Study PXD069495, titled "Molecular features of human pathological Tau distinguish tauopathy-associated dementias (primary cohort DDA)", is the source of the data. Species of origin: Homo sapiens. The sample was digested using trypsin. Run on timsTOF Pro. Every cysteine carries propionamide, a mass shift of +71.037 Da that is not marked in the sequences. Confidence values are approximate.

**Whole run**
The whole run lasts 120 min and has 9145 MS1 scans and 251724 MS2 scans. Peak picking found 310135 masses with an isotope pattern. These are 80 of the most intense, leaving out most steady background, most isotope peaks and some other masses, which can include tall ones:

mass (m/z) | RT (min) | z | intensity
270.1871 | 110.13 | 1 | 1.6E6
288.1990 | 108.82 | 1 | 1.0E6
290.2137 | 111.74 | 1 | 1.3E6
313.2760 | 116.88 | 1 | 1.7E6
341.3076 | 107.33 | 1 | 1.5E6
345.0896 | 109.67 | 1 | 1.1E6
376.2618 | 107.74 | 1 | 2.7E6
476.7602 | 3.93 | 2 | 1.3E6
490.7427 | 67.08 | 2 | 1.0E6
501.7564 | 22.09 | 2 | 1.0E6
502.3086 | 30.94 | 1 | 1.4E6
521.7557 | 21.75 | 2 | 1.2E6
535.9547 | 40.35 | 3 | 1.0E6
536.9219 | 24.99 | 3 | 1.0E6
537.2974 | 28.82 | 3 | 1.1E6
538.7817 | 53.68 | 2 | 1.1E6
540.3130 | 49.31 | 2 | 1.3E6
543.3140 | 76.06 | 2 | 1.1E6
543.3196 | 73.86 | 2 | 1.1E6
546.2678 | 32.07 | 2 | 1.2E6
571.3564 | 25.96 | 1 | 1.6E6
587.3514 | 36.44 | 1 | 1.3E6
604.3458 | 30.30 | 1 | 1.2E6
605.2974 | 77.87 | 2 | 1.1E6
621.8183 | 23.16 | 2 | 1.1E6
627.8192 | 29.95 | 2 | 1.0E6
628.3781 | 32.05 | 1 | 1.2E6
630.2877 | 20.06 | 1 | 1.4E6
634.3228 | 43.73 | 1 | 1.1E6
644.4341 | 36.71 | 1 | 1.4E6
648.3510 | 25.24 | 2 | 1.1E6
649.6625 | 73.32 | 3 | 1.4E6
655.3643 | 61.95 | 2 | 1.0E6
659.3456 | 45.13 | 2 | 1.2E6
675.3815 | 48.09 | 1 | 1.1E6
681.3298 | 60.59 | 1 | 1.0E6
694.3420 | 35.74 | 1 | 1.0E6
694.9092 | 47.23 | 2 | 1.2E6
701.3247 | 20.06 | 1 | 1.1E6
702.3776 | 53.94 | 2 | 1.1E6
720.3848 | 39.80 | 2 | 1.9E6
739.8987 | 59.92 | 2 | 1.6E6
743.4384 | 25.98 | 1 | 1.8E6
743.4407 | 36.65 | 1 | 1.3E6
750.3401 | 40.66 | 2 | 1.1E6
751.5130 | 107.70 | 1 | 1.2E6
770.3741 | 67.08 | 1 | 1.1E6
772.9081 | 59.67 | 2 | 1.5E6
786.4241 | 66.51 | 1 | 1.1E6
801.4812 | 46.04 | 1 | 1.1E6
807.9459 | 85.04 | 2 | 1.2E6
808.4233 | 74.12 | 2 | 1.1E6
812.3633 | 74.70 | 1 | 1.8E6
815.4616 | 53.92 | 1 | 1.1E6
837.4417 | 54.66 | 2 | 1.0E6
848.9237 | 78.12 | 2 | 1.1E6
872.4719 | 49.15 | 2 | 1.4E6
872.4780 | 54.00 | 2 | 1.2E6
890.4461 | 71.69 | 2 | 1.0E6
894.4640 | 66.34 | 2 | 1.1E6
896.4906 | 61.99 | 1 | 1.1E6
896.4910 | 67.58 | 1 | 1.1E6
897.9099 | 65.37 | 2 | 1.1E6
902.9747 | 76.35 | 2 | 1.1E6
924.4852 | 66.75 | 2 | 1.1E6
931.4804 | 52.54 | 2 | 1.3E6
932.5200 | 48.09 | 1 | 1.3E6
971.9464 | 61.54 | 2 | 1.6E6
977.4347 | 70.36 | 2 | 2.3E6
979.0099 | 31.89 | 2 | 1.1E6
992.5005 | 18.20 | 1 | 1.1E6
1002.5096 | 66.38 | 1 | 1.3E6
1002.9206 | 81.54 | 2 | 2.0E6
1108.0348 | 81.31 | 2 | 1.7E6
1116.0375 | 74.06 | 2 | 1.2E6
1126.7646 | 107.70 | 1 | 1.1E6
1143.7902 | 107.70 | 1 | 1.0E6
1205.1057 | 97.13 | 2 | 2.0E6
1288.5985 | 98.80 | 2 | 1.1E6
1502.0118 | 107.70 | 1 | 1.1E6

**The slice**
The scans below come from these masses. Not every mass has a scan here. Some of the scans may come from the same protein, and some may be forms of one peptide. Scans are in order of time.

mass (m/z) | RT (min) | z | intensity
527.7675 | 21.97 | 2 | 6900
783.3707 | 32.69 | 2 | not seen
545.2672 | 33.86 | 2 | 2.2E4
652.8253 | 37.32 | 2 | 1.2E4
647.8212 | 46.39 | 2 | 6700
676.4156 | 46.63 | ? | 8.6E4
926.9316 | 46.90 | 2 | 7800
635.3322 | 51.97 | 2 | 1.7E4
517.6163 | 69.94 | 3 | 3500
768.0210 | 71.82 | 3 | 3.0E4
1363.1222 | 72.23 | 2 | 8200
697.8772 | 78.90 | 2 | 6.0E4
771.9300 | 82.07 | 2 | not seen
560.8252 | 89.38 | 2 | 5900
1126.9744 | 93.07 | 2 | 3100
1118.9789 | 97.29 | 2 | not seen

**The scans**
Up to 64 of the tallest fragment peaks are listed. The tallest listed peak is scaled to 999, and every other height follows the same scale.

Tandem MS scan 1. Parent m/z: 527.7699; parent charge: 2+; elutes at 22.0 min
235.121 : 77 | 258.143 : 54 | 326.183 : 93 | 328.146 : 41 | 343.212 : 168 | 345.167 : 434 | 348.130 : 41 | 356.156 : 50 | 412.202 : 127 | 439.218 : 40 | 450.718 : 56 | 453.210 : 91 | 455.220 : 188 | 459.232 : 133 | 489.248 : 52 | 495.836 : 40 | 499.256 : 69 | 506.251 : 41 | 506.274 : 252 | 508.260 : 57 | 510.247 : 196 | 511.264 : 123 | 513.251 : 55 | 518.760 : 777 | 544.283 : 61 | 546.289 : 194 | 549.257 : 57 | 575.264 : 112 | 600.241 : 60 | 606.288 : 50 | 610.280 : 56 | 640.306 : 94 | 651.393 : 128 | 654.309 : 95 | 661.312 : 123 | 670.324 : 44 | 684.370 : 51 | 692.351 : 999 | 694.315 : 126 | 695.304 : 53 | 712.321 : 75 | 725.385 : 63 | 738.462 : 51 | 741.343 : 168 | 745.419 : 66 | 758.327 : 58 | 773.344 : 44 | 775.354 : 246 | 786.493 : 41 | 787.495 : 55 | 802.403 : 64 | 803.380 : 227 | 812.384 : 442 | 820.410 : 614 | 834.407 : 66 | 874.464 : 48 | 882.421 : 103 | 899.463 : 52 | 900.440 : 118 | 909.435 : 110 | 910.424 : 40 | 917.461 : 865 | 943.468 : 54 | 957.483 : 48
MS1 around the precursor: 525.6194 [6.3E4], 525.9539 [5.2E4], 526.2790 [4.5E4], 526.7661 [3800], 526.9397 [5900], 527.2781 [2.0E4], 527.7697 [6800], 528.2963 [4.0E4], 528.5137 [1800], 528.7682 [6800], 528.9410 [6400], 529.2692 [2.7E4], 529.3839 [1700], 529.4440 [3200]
Ranking:
  HPQWYPAR (firm, 99%)
Protein: Very-long-chain enoyl-CoA reductase (TECR, Q9NZ01)
What each peak is: 343.212 = y3, 506.274 = y4, 692.351 = y5, 820.410 = y6, 917.461 = y7, 459.232 = y7^2, 235.121 = b2, 549.257 = b4, 712.321 = b5, 326.183 = y3-NH3, 489.248 = y4-NH3, 803.380 = y6-NH3, 900.440 = y7-NH3, 450.718 = y7-NH3^2, 345.167 = b3-H2O, 694.315 = b5-H2O, 695.304 = b5-NH3, 518.760 = precursor-H2O^2, 575.264 = internal PQWY

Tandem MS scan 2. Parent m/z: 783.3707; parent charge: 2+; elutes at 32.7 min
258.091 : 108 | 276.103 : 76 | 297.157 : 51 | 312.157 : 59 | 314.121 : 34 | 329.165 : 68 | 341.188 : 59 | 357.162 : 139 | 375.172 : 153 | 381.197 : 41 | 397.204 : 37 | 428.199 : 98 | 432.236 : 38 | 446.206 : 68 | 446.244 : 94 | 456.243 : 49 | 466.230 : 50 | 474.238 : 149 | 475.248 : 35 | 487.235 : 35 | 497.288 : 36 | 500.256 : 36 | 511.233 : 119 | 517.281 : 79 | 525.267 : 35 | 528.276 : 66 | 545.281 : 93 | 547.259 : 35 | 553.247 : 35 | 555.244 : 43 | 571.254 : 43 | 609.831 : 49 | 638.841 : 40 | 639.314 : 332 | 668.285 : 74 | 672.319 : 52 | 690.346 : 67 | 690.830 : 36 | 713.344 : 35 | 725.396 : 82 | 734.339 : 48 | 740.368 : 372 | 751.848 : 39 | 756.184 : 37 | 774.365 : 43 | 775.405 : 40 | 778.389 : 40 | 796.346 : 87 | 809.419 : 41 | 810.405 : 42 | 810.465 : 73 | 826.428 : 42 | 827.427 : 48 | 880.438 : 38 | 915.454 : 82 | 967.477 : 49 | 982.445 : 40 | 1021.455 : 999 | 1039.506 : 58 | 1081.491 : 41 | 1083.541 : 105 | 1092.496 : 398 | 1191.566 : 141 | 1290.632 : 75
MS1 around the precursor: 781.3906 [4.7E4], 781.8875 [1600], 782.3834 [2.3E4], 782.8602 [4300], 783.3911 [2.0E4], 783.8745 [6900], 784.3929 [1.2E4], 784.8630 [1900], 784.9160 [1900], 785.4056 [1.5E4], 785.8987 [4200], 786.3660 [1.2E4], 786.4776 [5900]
Ranking:
  CTVVAPQQTMCSR (firm, 99%)
Protein: Noelin (OLFM1, Q99784)
What each peak is: 668.285 = y5, 796.346 = y6, 1021.455 = y8, 511.233 = y8^2, 1092.496 = y9, 1191.566 = y10, 1290.632 = y11, 276.103 = b2, 375.172 = b3, 474.238 = b4, 545.281 = b5, 258.091 = b2-H2O, 357.162 = b3-H2O, 880.438 = b8-H2O, 446.244 = a4, 517.281 = a5, 774.365 = precursor-H2O^2, 297.157 = internal APQ

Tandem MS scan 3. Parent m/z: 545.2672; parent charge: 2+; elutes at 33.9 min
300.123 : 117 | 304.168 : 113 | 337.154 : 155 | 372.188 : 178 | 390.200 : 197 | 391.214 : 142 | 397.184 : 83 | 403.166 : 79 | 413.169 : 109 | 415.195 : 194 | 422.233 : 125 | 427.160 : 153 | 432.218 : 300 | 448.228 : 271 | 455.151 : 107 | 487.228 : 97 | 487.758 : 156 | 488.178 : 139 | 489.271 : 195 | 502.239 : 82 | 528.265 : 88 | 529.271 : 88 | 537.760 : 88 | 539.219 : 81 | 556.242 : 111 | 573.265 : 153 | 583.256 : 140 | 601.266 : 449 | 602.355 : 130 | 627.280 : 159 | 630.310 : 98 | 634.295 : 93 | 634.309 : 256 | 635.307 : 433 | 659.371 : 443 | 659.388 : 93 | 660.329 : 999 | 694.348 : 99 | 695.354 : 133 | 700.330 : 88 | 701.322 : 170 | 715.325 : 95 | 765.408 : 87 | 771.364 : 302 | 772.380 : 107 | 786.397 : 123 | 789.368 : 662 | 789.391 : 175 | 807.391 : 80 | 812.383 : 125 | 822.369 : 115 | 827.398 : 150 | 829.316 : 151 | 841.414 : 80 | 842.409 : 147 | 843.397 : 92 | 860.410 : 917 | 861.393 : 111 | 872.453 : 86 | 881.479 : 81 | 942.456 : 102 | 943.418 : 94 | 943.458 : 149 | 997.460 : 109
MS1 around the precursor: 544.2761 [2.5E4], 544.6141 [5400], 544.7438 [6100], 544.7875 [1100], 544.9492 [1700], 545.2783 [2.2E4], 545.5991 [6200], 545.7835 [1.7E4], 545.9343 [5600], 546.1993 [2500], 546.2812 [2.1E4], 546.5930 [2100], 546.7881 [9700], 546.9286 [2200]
Ranking:
  DMT(-18.01)TGIVENK (tentative, 40%)
  DMTT(-18.01)GIVENK (tentative, 40%)
  D(-18.01)MTTGIVENK (speculative, 5%)
Too few site-determining ions to place the modification firmly.
Protein: Guanine nucleotide-binding protein G(z) subunit alpha (GNAZ, P19086)
What each peak is for the first candidate: 390.200 = y3, 489.271 = y4, 602.355 = y5, 659.371 = y6, 422.233 = y8^2, 487.758 = y9^2, 488.178 = b5, 601.266 = b6, 700.330 = b7, 943.418 = b9, 372.188 = y3-H2O, 583.256 = b6-H2O

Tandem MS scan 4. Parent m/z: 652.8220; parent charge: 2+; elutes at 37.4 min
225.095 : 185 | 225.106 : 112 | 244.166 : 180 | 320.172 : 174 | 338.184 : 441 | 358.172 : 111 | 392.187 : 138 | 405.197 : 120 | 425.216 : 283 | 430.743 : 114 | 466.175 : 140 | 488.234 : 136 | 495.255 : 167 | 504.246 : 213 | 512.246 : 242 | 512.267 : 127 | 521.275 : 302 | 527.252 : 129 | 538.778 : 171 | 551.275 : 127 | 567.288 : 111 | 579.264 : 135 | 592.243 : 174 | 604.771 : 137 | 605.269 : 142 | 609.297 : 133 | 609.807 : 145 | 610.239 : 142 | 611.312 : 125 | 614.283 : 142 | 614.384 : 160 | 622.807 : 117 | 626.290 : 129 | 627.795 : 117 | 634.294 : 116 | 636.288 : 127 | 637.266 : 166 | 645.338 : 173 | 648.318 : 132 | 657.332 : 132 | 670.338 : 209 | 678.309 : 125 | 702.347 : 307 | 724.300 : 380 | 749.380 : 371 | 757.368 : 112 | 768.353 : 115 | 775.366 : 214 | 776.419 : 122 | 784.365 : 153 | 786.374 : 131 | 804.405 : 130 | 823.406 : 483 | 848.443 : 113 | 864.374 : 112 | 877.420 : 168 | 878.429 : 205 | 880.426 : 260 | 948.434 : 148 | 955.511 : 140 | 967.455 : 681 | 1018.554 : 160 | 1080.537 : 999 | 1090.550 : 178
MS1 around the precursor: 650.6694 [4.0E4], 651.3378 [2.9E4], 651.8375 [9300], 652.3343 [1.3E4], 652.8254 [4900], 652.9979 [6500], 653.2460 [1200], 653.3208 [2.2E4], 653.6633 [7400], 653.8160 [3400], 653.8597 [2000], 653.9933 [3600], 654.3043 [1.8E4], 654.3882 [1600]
Ranking:
  SHISMLDYNPK (firm, 99%)
Protein: Noelin (OLFM1, Q99784)
What each peak is: 244.166 = y2, 521.275 = y4, 636.288 = y5, 749.380 = y6, 880.426 = y7, 967.455 = y8, 1080.537 = y9, 609.297 = y10^2, 225.095 = b2, 338.184 = b3, 425.216 = b4, 784.365 = b7, 504.246 = y4-NH3, 320.172 = b3-H2O

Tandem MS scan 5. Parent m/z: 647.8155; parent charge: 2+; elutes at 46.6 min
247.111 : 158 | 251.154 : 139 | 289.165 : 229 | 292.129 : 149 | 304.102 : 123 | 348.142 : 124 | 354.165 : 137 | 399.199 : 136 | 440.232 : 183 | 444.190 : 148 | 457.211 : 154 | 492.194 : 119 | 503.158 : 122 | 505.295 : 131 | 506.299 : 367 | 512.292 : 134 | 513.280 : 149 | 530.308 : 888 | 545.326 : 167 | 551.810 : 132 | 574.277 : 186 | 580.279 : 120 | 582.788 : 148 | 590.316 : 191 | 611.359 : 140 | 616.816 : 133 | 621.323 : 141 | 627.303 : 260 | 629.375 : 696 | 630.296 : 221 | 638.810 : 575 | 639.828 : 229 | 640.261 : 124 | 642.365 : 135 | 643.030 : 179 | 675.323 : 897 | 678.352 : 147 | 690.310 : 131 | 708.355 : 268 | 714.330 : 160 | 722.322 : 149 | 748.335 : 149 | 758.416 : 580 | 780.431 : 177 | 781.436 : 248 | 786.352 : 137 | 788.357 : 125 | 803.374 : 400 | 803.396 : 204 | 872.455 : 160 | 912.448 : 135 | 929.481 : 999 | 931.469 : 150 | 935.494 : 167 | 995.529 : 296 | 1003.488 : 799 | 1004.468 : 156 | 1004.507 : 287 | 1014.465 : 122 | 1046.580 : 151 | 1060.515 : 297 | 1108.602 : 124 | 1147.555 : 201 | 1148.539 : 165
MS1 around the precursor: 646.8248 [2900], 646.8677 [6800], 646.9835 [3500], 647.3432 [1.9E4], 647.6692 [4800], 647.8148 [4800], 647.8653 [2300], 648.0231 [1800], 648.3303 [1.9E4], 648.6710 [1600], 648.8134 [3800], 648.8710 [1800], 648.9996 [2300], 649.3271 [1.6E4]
Ranking:
  FSMGNEVLQNR (firm, 99%)
Protein: Vacuolar protein sorting-associated protein 16 homolog (VPS16, Q9H269)
What each peak is: 289.165 = y2, 530.308 = y4, 629.375 = y5, 758.416 = y6, 872.455 = y7, 929.481 = y8, 1060.515 = y9, 1147.555 = y10, 574.277 = y10^2, 512.292 = y4-H2O, 513.280 = y4-NH3, 912.448 = y8-NH3, 348.142 = b3-H2O, 638.810 = precursor-H2O^2

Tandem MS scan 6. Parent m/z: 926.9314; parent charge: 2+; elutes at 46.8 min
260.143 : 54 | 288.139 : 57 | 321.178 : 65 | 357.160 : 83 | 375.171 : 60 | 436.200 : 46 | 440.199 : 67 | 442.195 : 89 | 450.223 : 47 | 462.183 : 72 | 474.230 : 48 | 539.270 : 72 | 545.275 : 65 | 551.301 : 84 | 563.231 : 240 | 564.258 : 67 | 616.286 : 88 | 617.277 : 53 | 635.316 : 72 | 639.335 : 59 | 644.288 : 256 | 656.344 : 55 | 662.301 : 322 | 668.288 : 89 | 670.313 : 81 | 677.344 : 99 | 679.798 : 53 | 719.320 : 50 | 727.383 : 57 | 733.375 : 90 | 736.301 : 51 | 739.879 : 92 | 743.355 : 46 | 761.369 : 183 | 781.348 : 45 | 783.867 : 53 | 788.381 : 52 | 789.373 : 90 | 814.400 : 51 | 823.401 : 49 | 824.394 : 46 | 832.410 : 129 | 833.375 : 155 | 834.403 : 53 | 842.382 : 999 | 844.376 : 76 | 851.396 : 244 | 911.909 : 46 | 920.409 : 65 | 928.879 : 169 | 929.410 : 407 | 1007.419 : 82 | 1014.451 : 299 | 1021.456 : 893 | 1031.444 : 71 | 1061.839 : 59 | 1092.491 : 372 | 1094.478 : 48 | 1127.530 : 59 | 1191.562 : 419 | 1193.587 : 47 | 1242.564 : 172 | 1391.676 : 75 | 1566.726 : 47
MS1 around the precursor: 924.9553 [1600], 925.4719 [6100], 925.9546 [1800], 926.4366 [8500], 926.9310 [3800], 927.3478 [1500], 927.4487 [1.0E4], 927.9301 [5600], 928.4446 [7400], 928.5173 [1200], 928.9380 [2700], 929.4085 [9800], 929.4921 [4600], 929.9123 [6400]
Compared with scan 2, the neutral mass is about 287.12 Da heavier. Recurring here: that scan's y5, y8, y9 and y10. Shifted by that mass: scan 2's b2 to 563.231 (b4 here), b3 to 662.301 (b5 here), b4 to 761.369 (b6 here), b5 to 832.410 (b7 here).
Ranking:
  CICTVVAPQQTMCSR (firm, 99%)
Protein: Noelin (OLFM1, Q99784)
What each peak is: 436.200 = y3, 668.288 = y5, 1021.456 = y8, 1092.491 = y9, 1191.562 = y10, 1391.676 = y12, 288.139 = b2, 462.183 = b3, 563.231 = b4, 662.301 = b5, 761.369 = b6, 832.410 = b7, 644.288 = b5-H2O, 743.355 = b6-H2O, 814.400 = b7-H2O, 260.143 = a2, 733.375 = a6, 357.160 = internal CTV-H2O, 375.171 = internal CTV

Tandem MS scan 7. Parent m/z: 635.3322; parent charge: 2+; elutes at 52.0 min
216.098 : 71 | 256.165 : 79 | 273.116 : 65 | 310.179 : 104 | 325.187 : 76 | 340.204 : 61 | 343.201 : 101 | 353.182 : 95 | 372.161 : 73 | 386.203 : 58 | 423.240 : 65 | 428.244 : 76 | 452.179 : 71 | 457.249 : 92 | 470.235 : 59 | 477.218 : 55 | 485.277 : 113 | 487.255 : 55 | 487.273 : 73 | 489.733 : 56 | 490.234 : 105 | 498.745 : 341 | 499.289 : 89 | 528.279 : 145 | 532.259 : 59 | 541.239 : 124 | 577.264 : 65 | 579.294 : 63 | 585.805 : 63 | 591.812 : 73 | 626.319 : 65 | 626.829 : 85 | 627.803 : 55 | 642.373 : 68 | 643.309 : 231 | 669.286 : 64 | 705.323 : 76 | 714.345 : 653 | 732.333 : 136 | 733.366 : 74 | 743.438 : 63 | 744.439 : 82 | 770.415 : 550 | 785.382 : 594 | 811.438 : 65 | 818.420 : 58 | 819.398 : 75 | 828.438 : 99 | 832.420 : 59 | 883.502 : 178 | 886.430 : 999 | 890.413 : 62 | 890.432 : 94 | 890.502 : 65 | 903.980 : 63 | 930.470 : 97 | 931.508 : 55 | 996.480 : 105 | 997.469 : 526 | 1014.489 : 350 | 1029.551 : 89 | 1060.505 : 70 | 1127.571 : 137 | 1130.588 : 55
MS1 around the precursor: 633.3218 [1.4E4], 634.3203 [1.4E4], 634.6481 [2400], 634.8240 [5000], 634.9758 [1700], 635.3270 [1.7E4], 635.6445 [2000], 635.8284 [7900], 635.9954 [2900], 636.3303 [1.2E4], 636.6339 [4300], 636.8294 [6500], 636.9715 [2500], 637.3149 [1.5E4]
Ranking:
  AALQTAADAFYK (firm, 99%)
Protein: Vacuolar protein sorting-associated protein 16 homolog (VPS16, Q9H269)
What each peak is: 310.179 = y2, 457.249 = y3, 528.279 = y4, 643.309 = y5, 714.345 = y6, 785.382 = y7, 886.430 = y8, 1014.489 = y9, 1127.571 = y10, 256.165 = b3, 485.277 = b5, 996.480 = y9-H2O, 997.469 = y9-NH3, 498.745 = y9-H2O^2, 626.319 = precursor-H2O^2

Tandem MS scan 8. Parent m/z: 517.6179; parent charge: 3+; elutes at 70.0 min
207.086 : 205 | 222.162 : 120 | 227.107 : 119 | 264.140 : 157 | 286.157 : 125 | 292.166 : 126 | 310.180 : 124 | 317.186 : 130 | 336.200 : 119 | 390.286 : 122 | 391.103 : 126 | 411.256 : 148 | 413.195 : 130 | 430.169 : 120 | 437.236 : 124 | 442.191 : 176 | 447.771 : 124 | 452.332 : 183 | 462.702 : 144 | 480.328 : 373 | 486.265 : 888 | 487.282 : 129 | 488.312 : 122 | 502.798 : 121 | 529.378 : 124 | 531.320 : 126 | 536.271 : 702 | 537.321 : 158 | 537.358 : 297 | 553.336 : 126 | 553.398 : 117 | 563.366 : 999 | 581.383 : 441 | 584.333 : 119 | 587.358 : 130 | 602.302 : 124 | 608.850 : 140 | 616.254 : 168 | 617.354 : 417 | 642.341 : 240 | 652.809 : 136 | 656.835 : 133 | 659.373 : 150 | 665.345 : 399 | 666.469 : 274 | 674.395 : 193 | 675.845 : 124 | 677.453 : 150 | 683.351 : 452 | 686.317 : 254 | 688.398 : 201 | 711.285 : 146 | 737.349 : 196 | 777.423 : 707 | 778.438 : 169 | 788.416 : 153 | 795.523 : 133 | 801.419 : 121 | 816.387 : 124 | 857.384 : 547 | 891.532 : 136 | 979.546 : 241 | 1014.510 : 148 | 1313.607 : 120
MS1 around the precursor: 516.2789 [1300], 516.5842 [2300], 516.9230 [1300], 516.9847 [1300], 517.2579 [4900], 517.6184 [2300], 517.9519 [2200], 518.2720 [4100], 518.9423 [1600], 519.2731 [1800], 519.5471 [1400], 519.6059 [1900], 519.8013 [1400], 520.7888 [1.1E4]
Ranking:
  RIPLTICFPEYK (firm, 99%)
Protein: Guanine nucleotide-binding protein G(z) subunit alpha (GNAZ, P19086)
What each peak is: 310.180 = y2, 536.271 = y4, 683.351 = y5, 857.384 = y6, 480.328 = b4, 581.383 = b5, 292.166 = y2-H2O, 563.366 = b5-H2O

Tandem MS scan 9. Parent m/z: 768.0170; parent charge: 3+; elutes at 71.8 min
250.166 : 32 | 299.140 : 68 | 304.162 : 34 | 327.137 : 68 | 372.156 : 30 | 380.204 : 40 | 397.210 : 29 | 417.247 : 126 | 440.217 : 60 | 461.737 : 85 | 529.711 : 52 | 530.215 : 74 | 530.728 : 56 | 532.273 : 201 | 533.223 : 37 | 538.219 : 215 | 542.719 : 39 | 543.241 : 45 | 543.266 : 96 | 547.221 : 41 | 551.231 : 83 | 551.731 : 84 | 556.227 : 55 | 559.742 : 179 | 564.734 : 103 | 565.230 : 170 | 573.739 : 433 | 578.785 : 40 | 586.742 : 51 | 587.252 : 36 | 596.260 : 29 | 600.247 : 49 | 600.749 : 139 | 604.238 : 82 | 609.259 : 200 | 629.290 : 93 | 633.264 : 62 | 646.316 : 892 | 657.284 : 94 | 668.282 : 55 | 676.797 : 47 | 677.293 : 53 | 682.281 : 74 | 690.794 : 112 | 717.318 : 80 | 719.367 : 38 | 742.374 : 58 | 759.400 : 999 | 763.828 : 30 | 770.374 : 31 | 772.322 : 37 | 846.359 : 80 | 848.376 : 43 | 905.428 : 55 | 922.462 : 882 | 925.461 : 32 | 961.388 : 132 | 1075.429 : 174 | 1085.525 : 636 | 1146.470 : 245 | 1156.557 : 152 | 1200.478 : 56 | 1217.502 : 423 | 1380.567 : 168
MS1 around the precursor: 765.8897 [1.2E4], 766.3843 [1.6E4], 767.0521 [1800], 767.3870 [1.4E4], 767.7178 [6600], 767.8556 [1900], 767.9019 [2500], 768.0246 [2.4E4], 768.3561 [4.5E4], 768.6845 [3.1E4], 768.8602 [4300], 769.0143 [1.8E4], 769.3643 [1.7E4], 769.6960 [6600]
Ranking:
  SSEYHLEDNAAYYLNDLER (firm, 99%)
Protein: Guanine nucleotide-binding protein G(z) subunit alpha (GNAZ, P19086)
What each peak is: 304.162 = y2, 417.247 = y3, 532.273 = y4, 646.316 = y5, 759.400 = y6, 380.204 = y6^2, 922.462 = y7, 461.737 = y7^2, 1085.525 = y8, 543.266 = y8^2, 1156.557 = y9, 578.785 = y9^2, 604.238 = b5, 717.318 = b6, 846.359 = b7, 961.388 = b8, 1075.429 = b9, 538.219 = b9^2, 1146.470 = b10, 573.739 = b10^2, 1217.502 = b11, 609.259 = b11^2, 1380.567 = b12, 690.794 = b12^2, 772.322 = b13^2, 629.290 = y5-NH3, 742.374 = y6-NH3, 905.428 = y7-NH3, 529.711 = b9-NH3^2, 564.734 = b10-H2O^2, 565.230 = b10-NH3^2, 1200.478 = b11-NH3, 600.247 = b11-H2O^2, 600.749 = b11-NH3^2, 682.281 = b12-NH3^2, 299.140 = internal YY-CO, 327.137 = internal YY, 440.217 = internal YYL

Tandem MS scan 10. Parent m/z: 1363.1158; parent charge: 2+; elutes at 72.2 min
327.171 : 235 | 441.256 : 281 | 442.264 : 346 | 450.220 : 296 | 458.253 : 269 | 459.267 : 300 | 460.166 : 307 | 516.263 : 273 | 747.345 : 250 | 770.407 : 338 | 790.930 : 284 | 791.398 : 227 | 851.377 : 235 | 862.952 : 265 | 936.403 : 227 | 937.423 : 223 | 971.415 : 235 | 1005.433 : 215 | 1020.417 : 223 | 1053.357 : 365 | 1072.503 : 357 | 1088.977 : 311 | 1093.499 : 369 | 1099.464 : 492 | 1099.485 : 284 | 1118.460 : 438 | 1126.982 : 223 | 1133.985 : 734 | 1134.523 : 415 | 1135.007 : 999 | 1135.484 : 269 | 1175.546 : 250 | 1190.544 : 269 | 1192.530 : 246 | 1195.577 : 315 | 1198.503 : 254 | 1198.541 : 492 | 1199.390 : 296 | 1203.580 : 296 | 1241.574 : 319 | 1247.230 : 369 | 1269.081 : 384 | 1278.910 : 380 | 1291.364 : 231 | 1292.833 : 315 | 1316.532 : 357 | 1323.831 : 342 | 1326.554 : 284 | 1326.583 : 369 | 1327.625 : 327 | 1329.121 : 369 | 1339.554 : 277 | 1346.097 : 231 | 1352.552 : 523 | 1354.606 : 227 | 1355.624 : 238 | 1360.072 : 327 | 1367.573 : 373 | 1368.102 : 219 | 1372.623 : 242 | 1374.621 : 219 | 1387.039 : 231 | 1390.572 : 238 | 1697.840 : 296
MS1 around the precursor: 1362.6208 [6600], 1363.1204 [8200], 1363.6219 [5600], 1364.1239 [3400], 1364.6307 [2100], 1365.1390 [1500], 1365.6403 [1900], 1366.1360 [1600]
Ranking:
  STGVLPTNPEESWQVYSSAQDSEGR isolated at M+1 (fair, 80%)
  none of these (speculative, 20%)
Protein: Noelin (OLFM1, Q99784), if the peptide is right
What each peak is: 936.403 = y9, 1099.464 = y10, 1198.541 = y11, 1326.583 = y12, 1133.985 = y20^2, 1190.544 = y21^2, 458.253 = b5, 770.407 = b8, 327.171 = b4-H2O

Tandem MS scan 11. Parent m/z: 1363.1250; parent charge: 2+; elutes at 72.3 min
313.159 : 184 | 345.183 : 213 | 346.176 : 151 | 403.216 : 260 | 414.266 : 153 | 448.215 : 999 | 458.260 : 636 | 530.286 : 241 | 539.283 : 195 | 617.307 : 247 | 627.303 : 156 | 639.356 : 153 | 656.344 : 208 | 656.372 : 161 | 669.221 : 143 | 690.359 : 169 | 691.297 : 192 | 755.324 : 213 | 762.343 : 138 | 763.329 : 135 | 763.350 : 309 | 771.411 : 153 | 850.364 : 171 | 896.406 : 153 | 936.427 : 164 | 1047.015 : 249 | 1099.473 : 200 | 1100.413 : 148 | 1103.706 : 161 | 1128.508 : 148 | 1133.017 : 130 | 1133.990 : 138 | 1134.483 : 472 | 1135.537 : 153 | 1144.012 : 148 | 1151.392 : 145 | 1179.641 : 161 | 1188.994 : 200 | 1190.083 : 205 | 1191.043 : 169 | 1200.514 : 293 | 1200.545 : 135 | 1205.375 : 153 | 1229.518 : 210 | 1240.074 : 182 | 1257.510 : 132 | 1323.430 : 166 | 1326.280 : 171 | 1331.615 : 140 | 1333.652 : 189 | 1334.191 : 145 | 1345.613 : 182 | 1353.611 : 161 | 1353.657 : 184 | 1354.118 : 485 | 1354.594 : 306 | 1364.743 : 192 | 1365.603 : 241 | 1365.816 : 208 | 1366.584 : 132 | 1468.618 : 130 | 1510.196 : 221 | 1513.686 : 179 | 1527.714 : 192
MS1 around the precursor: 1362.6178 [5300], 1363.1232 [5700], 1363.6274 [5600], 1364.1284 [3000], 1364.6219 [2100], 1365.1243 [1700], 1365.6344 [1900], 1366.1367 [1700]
Ranking:
  STGVLPTNPEESWQ(+0.98)VYSSAQDSEGR (speculative, 25%)
  STGVLPTN(+0.98)PEESWQVYSSAQDSEGR (speculative, 10%)
  none of these (fair, 65%)
Too few site-determining ions to place the modification firmly.
Protein: Noelin (OLFM1, Q99784), if the peptide is right
What each peak is for the first candidate: 448.215 = y4, 691.297 = y6, 762.343 = y7, 936.427 = y9, 1099.473 = y10, 1513.686 = y13, 1134.483 = y20^2, 1191.043 = y21^2, 345.183 = b4, 458.260 = b5, 656.372 = b7, 1527.714 = b14, 1354.118 = precursor-H2O^2, 1354.594 = precursor-NH3^2

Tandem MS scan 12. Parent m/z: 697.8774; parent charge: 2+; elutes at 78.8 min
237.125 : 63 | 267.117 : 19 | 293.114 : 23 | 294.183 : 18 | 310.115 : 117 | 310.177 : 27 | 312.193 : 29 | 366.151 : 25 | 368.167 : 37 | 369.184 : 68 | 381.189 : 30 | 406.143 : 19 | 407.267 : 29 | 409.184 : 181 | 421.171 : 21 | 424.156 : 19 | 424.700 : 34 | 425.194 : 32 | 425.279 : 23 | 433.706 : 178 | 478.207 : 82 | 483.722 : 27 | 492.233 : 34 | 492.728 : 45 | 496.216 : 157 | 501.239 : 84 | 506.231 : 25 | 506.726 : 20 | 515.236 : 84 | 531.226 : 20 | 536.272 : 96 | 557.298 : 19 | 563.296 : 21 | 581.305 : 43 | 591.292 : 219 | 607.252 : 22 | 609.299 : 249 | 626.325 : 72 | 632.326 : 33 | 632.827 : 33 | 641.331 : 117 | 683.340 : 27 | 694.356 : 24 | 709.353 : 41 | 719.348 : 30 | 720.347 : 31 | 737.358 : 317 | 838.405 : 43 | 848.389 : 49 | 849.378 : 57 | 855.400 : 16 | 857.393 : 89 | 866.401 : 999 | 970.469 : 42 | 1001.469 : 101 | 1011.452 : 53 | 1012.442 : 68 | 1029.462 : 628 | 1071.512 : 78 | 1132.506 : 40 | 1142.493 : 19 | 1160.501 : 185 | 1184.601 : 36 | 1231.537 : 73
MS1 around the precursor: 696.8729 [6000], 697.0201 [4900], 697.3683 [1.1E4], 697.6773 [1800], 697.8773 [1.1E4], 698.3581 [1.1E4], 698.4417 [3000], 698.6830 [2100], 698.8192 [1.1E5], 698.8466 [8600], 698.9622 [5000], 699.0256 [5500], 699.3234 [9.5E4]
Relative to scan 8, the neutral mass is about 156.09 Da lighter. The peaks in common include scan 8's y2, y4, y5 and y6.
Ranking:
  IPLTICFPEYK (good, 90%)
Protein: Guanine nucleotide-binding protein G(z) subunit alpha (GNAZ, P19086)
What each peak is: 310.177 = y2, 536.272 = y4, 683.340 = y5, 857.393 = y6, 970.469 = y7, 1071.512 = y8, 1184.601 = y9, 641.331 = y10^2, 425.279 = b4, 632.326 = y10-H2O^2, 407.267 = b4-H2O, 632.827 = y10-H2O^2 13C

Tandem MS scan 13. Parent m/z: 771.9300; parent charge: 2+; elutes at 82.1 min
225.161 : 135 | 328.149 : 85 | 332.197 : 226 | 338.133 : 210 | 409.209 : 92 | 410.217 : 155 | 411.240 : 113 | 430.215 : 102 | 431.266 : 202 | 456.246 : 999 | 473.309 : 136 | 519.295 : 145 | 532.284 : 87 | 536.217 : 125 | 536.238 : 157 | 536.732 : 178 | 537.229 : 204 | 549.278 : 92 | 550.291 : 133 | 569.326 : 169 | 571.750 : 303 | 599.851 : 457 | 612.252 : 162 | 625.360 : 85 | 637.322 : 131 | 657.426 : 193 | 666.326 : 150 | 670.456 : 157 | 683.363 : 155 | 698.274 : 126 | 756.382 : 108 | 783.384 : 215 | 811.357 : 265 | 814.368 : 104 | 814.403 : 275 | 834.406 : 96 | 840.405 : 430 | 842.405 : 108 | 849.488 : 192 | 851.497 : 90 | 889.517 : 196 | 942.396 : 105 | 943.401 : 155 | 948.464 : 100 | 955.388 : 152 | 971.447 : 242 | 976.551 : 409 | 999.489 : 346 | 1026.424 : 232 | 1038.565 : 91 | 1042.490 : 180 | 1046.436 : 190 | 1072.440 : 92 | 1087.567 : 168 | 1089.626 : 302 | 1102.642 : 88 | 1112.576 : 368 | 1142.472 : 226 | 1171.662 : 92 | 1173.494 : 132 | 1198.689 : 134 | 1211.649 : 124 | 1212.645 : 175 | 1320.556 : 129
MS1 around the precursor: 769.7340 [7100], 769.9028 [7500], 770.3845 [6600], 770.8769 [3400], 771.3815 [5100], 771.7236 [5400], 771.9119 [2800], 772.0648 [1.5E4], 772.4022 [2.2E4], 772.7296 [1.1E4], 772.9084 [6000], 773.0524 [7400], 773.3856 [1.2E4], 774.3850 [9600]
Ranking:
  FAIVLNAMNLPPDK (firm, 99%)
Protein: Formin-like protein 2 (FMNL2, Q96PY5)
What each peak is: 456.246 = y4, 569.326 = y5, 683.363 = y6, 814.403 = y7, 999.489 = y9, 1112.576 = y10, 1211.649 = y11, 332.197 = b3, 431.266 = b4, 430.215 = internal LNAM, 1212.645 = y11 13C

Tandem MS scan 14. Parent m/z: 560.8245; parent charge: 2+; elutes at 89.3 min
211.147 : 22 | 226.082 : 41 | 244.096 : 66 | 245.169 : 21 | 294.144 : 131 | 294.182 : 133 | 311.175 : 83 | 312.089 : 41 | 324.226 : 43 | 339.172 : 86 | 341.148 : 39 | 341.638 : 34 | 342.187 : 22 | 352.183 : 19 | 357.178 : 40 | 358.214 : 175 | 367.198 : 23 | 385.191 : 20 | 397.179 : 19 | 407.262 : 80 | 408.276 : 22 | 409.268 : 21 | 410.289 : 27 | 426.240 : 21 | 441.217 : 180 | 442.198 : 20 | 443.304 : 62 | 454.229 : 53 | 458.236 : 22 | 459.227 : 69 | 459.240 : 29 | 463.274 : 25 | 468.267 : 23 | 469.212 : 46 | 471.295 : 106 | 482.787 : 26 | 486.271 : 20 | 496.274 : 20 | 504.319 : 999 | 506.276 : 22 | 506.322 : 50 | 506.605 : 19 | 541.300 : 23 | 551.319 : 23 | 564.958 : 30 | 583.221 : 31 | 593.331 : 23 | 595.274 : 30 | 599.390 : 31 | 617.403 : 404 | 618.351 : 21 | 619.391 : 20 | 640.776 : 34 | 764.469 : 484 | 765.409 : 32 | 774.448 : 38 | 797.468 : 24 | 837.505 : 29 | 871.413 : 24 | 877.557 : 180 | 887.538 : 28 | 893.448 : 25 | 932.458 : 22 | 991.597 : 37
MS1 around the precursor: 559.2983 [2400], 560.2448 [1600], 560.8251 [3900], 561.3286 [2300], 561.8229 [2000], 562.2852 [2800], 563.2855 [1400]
Ranking:
  ENIFLPLFK (firm, 99%)
Protein: AMP deaminase 3 (AMPD3, Q01432)
What each peak is: 294.182 = y2, 407.262 = y3, 504.319 = y4, 617.403 = y5, 764.469 = y6, 877.557 = y7, 991.597 = y8, 244.096 = b2, 357.178 = b3, 226.082 = b2-H2O, 339.172 = b3-H2O, 324.226 = internal LPL, 358.214 = internal FLP, 471.295 = internal IFLP

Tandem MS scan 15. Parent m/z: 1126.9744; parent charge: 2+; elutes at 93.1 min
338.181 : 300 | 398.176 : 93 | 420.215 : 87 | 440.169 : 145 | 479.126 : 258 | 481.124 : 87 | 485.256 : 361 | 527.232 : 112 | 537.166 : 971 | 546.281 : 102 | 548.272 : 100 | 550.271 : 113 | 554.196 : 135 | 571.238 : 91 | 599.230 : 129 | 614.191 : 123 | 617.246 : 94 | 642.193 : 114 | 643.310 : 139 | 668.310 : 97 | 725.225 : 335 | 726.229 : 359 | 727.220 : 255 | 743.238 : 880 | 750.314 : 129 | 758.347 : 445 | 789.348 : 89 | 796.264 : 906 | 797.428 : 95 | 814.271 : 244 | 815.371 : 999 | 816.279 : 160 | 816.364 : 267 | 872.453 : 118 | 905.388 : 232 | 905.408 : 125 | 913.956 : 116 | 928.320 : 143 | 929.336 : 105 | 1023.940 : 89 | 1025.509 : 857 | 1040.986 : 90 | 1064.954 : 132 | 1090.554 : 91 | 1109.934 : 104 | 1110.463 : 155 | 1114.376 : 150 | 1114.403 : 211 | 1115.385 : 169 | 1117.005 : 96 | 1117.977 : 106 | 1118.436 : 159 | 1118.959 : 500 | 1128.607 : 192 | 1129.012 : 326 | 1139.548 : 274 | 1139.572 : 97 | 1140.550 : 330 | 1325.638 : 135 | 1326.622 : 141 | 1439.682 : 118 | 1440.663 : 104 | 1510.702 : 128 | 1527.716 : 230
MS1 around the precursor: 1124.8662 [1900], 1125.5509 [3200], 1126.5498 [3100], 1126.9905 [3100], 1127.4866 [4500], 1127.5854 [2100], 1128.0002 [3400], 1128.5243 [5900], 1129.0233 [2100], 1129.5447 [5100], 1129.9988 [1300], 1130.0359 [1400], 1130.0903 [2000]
Ranking:
  (+42.01)-M(+15.99)DCYTANWNPLGDSAFYR (firm, 99%)
Protein: Vacuolar protein sorting-associated protein 16 homolog (VPS16, Q9H269)
What each peak is: 338.181 = y2, 485.256 = y3, 643.310 = y5, 758.347 = y6, 815.371 = y7, 1025.509 = y9, 1139.548 = y10, 1325.638 = y11, 1439.682 = y12, 1510.702 = y13, 479.126 = b3, 642.193 = b4, 743.238 = b5, 814.271 = b6, 928.320 = b7, 1114.403 = b8, 1023.940 = y17-NH3^2, 725.225 = b5-H2O, 796.264 = b6-H2O, 1117.977 = precursor-H2O^2, 554.196 = internal DCYT, 1140.550 = y10 13C

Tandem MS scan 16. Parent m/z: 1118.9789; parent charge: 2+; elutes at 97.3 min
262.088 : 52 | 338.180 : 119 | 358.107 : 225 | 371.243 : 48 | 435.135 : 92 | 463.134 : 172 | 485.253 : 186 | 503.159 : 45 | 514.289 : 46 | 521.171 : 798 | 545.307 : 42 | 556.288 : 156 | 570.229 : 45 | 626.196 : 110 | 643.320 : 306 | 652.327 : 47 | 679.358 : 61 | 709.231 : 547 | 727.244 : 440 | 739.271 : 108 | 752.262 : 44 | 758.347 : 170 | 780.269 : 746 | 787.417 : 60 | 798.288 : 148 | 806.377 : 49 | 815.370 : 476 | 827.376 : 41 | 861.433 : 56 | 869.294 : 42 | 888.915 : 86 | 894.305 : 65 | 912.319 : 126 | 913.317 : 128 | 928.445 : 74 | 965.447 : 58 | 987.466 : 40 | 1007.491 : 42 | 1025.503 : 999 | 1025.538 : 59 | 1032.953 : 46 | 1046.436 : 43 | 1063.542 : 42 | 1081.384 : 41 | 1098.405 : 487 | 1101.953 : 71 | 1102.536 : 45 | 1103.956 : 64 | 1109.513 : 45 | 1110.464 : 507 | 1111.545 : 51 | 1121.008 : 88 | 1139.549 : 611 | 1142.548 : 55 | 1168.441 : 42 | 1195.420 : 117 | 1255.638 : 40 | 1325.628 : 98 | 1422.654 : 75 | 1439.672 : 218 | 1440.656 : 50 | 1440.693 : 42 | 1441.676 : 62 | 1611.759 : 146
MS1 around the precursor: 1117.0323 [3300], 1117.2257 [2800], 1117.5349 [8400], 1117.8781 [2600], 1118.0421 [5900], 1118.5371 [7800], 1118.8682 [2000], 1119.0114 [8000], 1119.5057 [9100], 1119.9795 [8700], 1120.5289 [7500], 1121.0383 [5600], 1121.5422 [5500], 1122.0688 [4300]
Against scan 15, this peptide measures about 15.99 Da lighter. Recurring here: that scan's y3, y5, y6, y7, y9, y10, y11 and y12. Shifted by that mass: scan 15's b3 to 463.134, b4 to 626.196, b5 to 727.244, b6 to 798.288, b7 to 912.319.
Ranking:
  (+42.01)-MDCYTANWNPLGDSAFYR (firm, 99%)
Protein: Vacuolar protein sorting-associated protein 16 homolog (VPS16, Q9H269)
What each peak is: 338.180 = y2, 485.253 = y3, 556.288 = y4, 643.320 = y5, 758.347 = y6, 815.370 = y7, 928.445 = y8, 1025.503 = y9, 1139.549 = y10, 1325.628 = y11, 1439.672 = y12, 1611.759 = y14, 806.377 = y14^2, 463.134 = b3, 626.196 = b4, 727.244 = b5, 798.288 = b6, 912.319 = b7, 1098.405 = b8, 1007.491 = y9-H2O, 1422.654 = y12-NH3, 709.231 = b5-H2O, 780.269 = b6-H2O, 894.305 = b7-H2O, 1081.384 = b8-NH3, 1195.420 = b9-NH3, 435.135 = a3, 1110.464 = precursor-NH3^2, 913.317 = b7 13C

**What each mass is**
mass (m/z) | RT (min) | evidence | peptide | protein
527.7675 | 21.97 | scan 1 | HPQWYPAR | TECR
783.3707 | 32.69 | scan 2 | CTVVAPQQTMCSR | OLFM1
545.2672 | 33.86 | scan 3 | DMT(-18.01)TGIVENK (site uncertain) | GNAZ
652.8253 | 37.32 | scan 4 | SHISMLDYNPK | OLFM1
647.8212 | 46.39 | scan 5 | FSMGNEVLQNR | VPS16
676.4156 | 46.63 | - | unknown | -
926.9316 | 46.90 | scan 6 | CICTVVAPQQTMCSR | OLFM1
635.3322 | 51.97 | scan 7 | AALQTAADAFYK | VPS16
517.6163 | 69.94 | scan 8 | RIPLTICFPEYK | GNAZ
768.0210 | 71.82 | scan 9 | SSEYHLEDNAAYYLNDLER | GNAZ
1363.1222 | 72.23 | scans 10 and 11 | STGVLPTNPEESWQVYSSAQDSEGR isolated at M+1 (uncertain) | OLFM1, if the peptide is right
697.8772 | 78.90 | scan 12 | IPLTICFPEYK | GNAZ
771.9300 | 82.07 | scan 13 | FAIVLNAMNLPPDK | FMNL2
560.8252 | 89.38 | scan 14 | ENIFLPLFK | AMPD3
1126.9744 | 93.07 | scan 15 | (+42.01)-M(+15.99)DCYTANWNPLGDSAFYR | VPS16
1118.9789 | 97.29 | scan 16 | (+42.01)-MDCYTANWNPLGDSAFYR | VPS16

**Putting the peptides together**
- Scans 2, 4 and 6: 3 peptides of Noelin (OLFM1, Q99784). These scans cover residues 73-87 and 447-457 of its 485 residues. Scans 10 and 11 may belong here too.
- Scans 3, 8, 9 and 12: 4 peptides of Guanine nucleotide-binding protein G(z) subunit alpha (GNAZ, P19086). These scans cover residues 144-162, 180-189 and 281-292 of its 355 residues.
- Scans 5, 7, 15 and 16: 3 peptides of Vacuolar protein sorting-associated protein 16 homolog (VPS16, Q9H269). These scans cover residues 1-18, 119-129 and 649-660 of its 839 residues.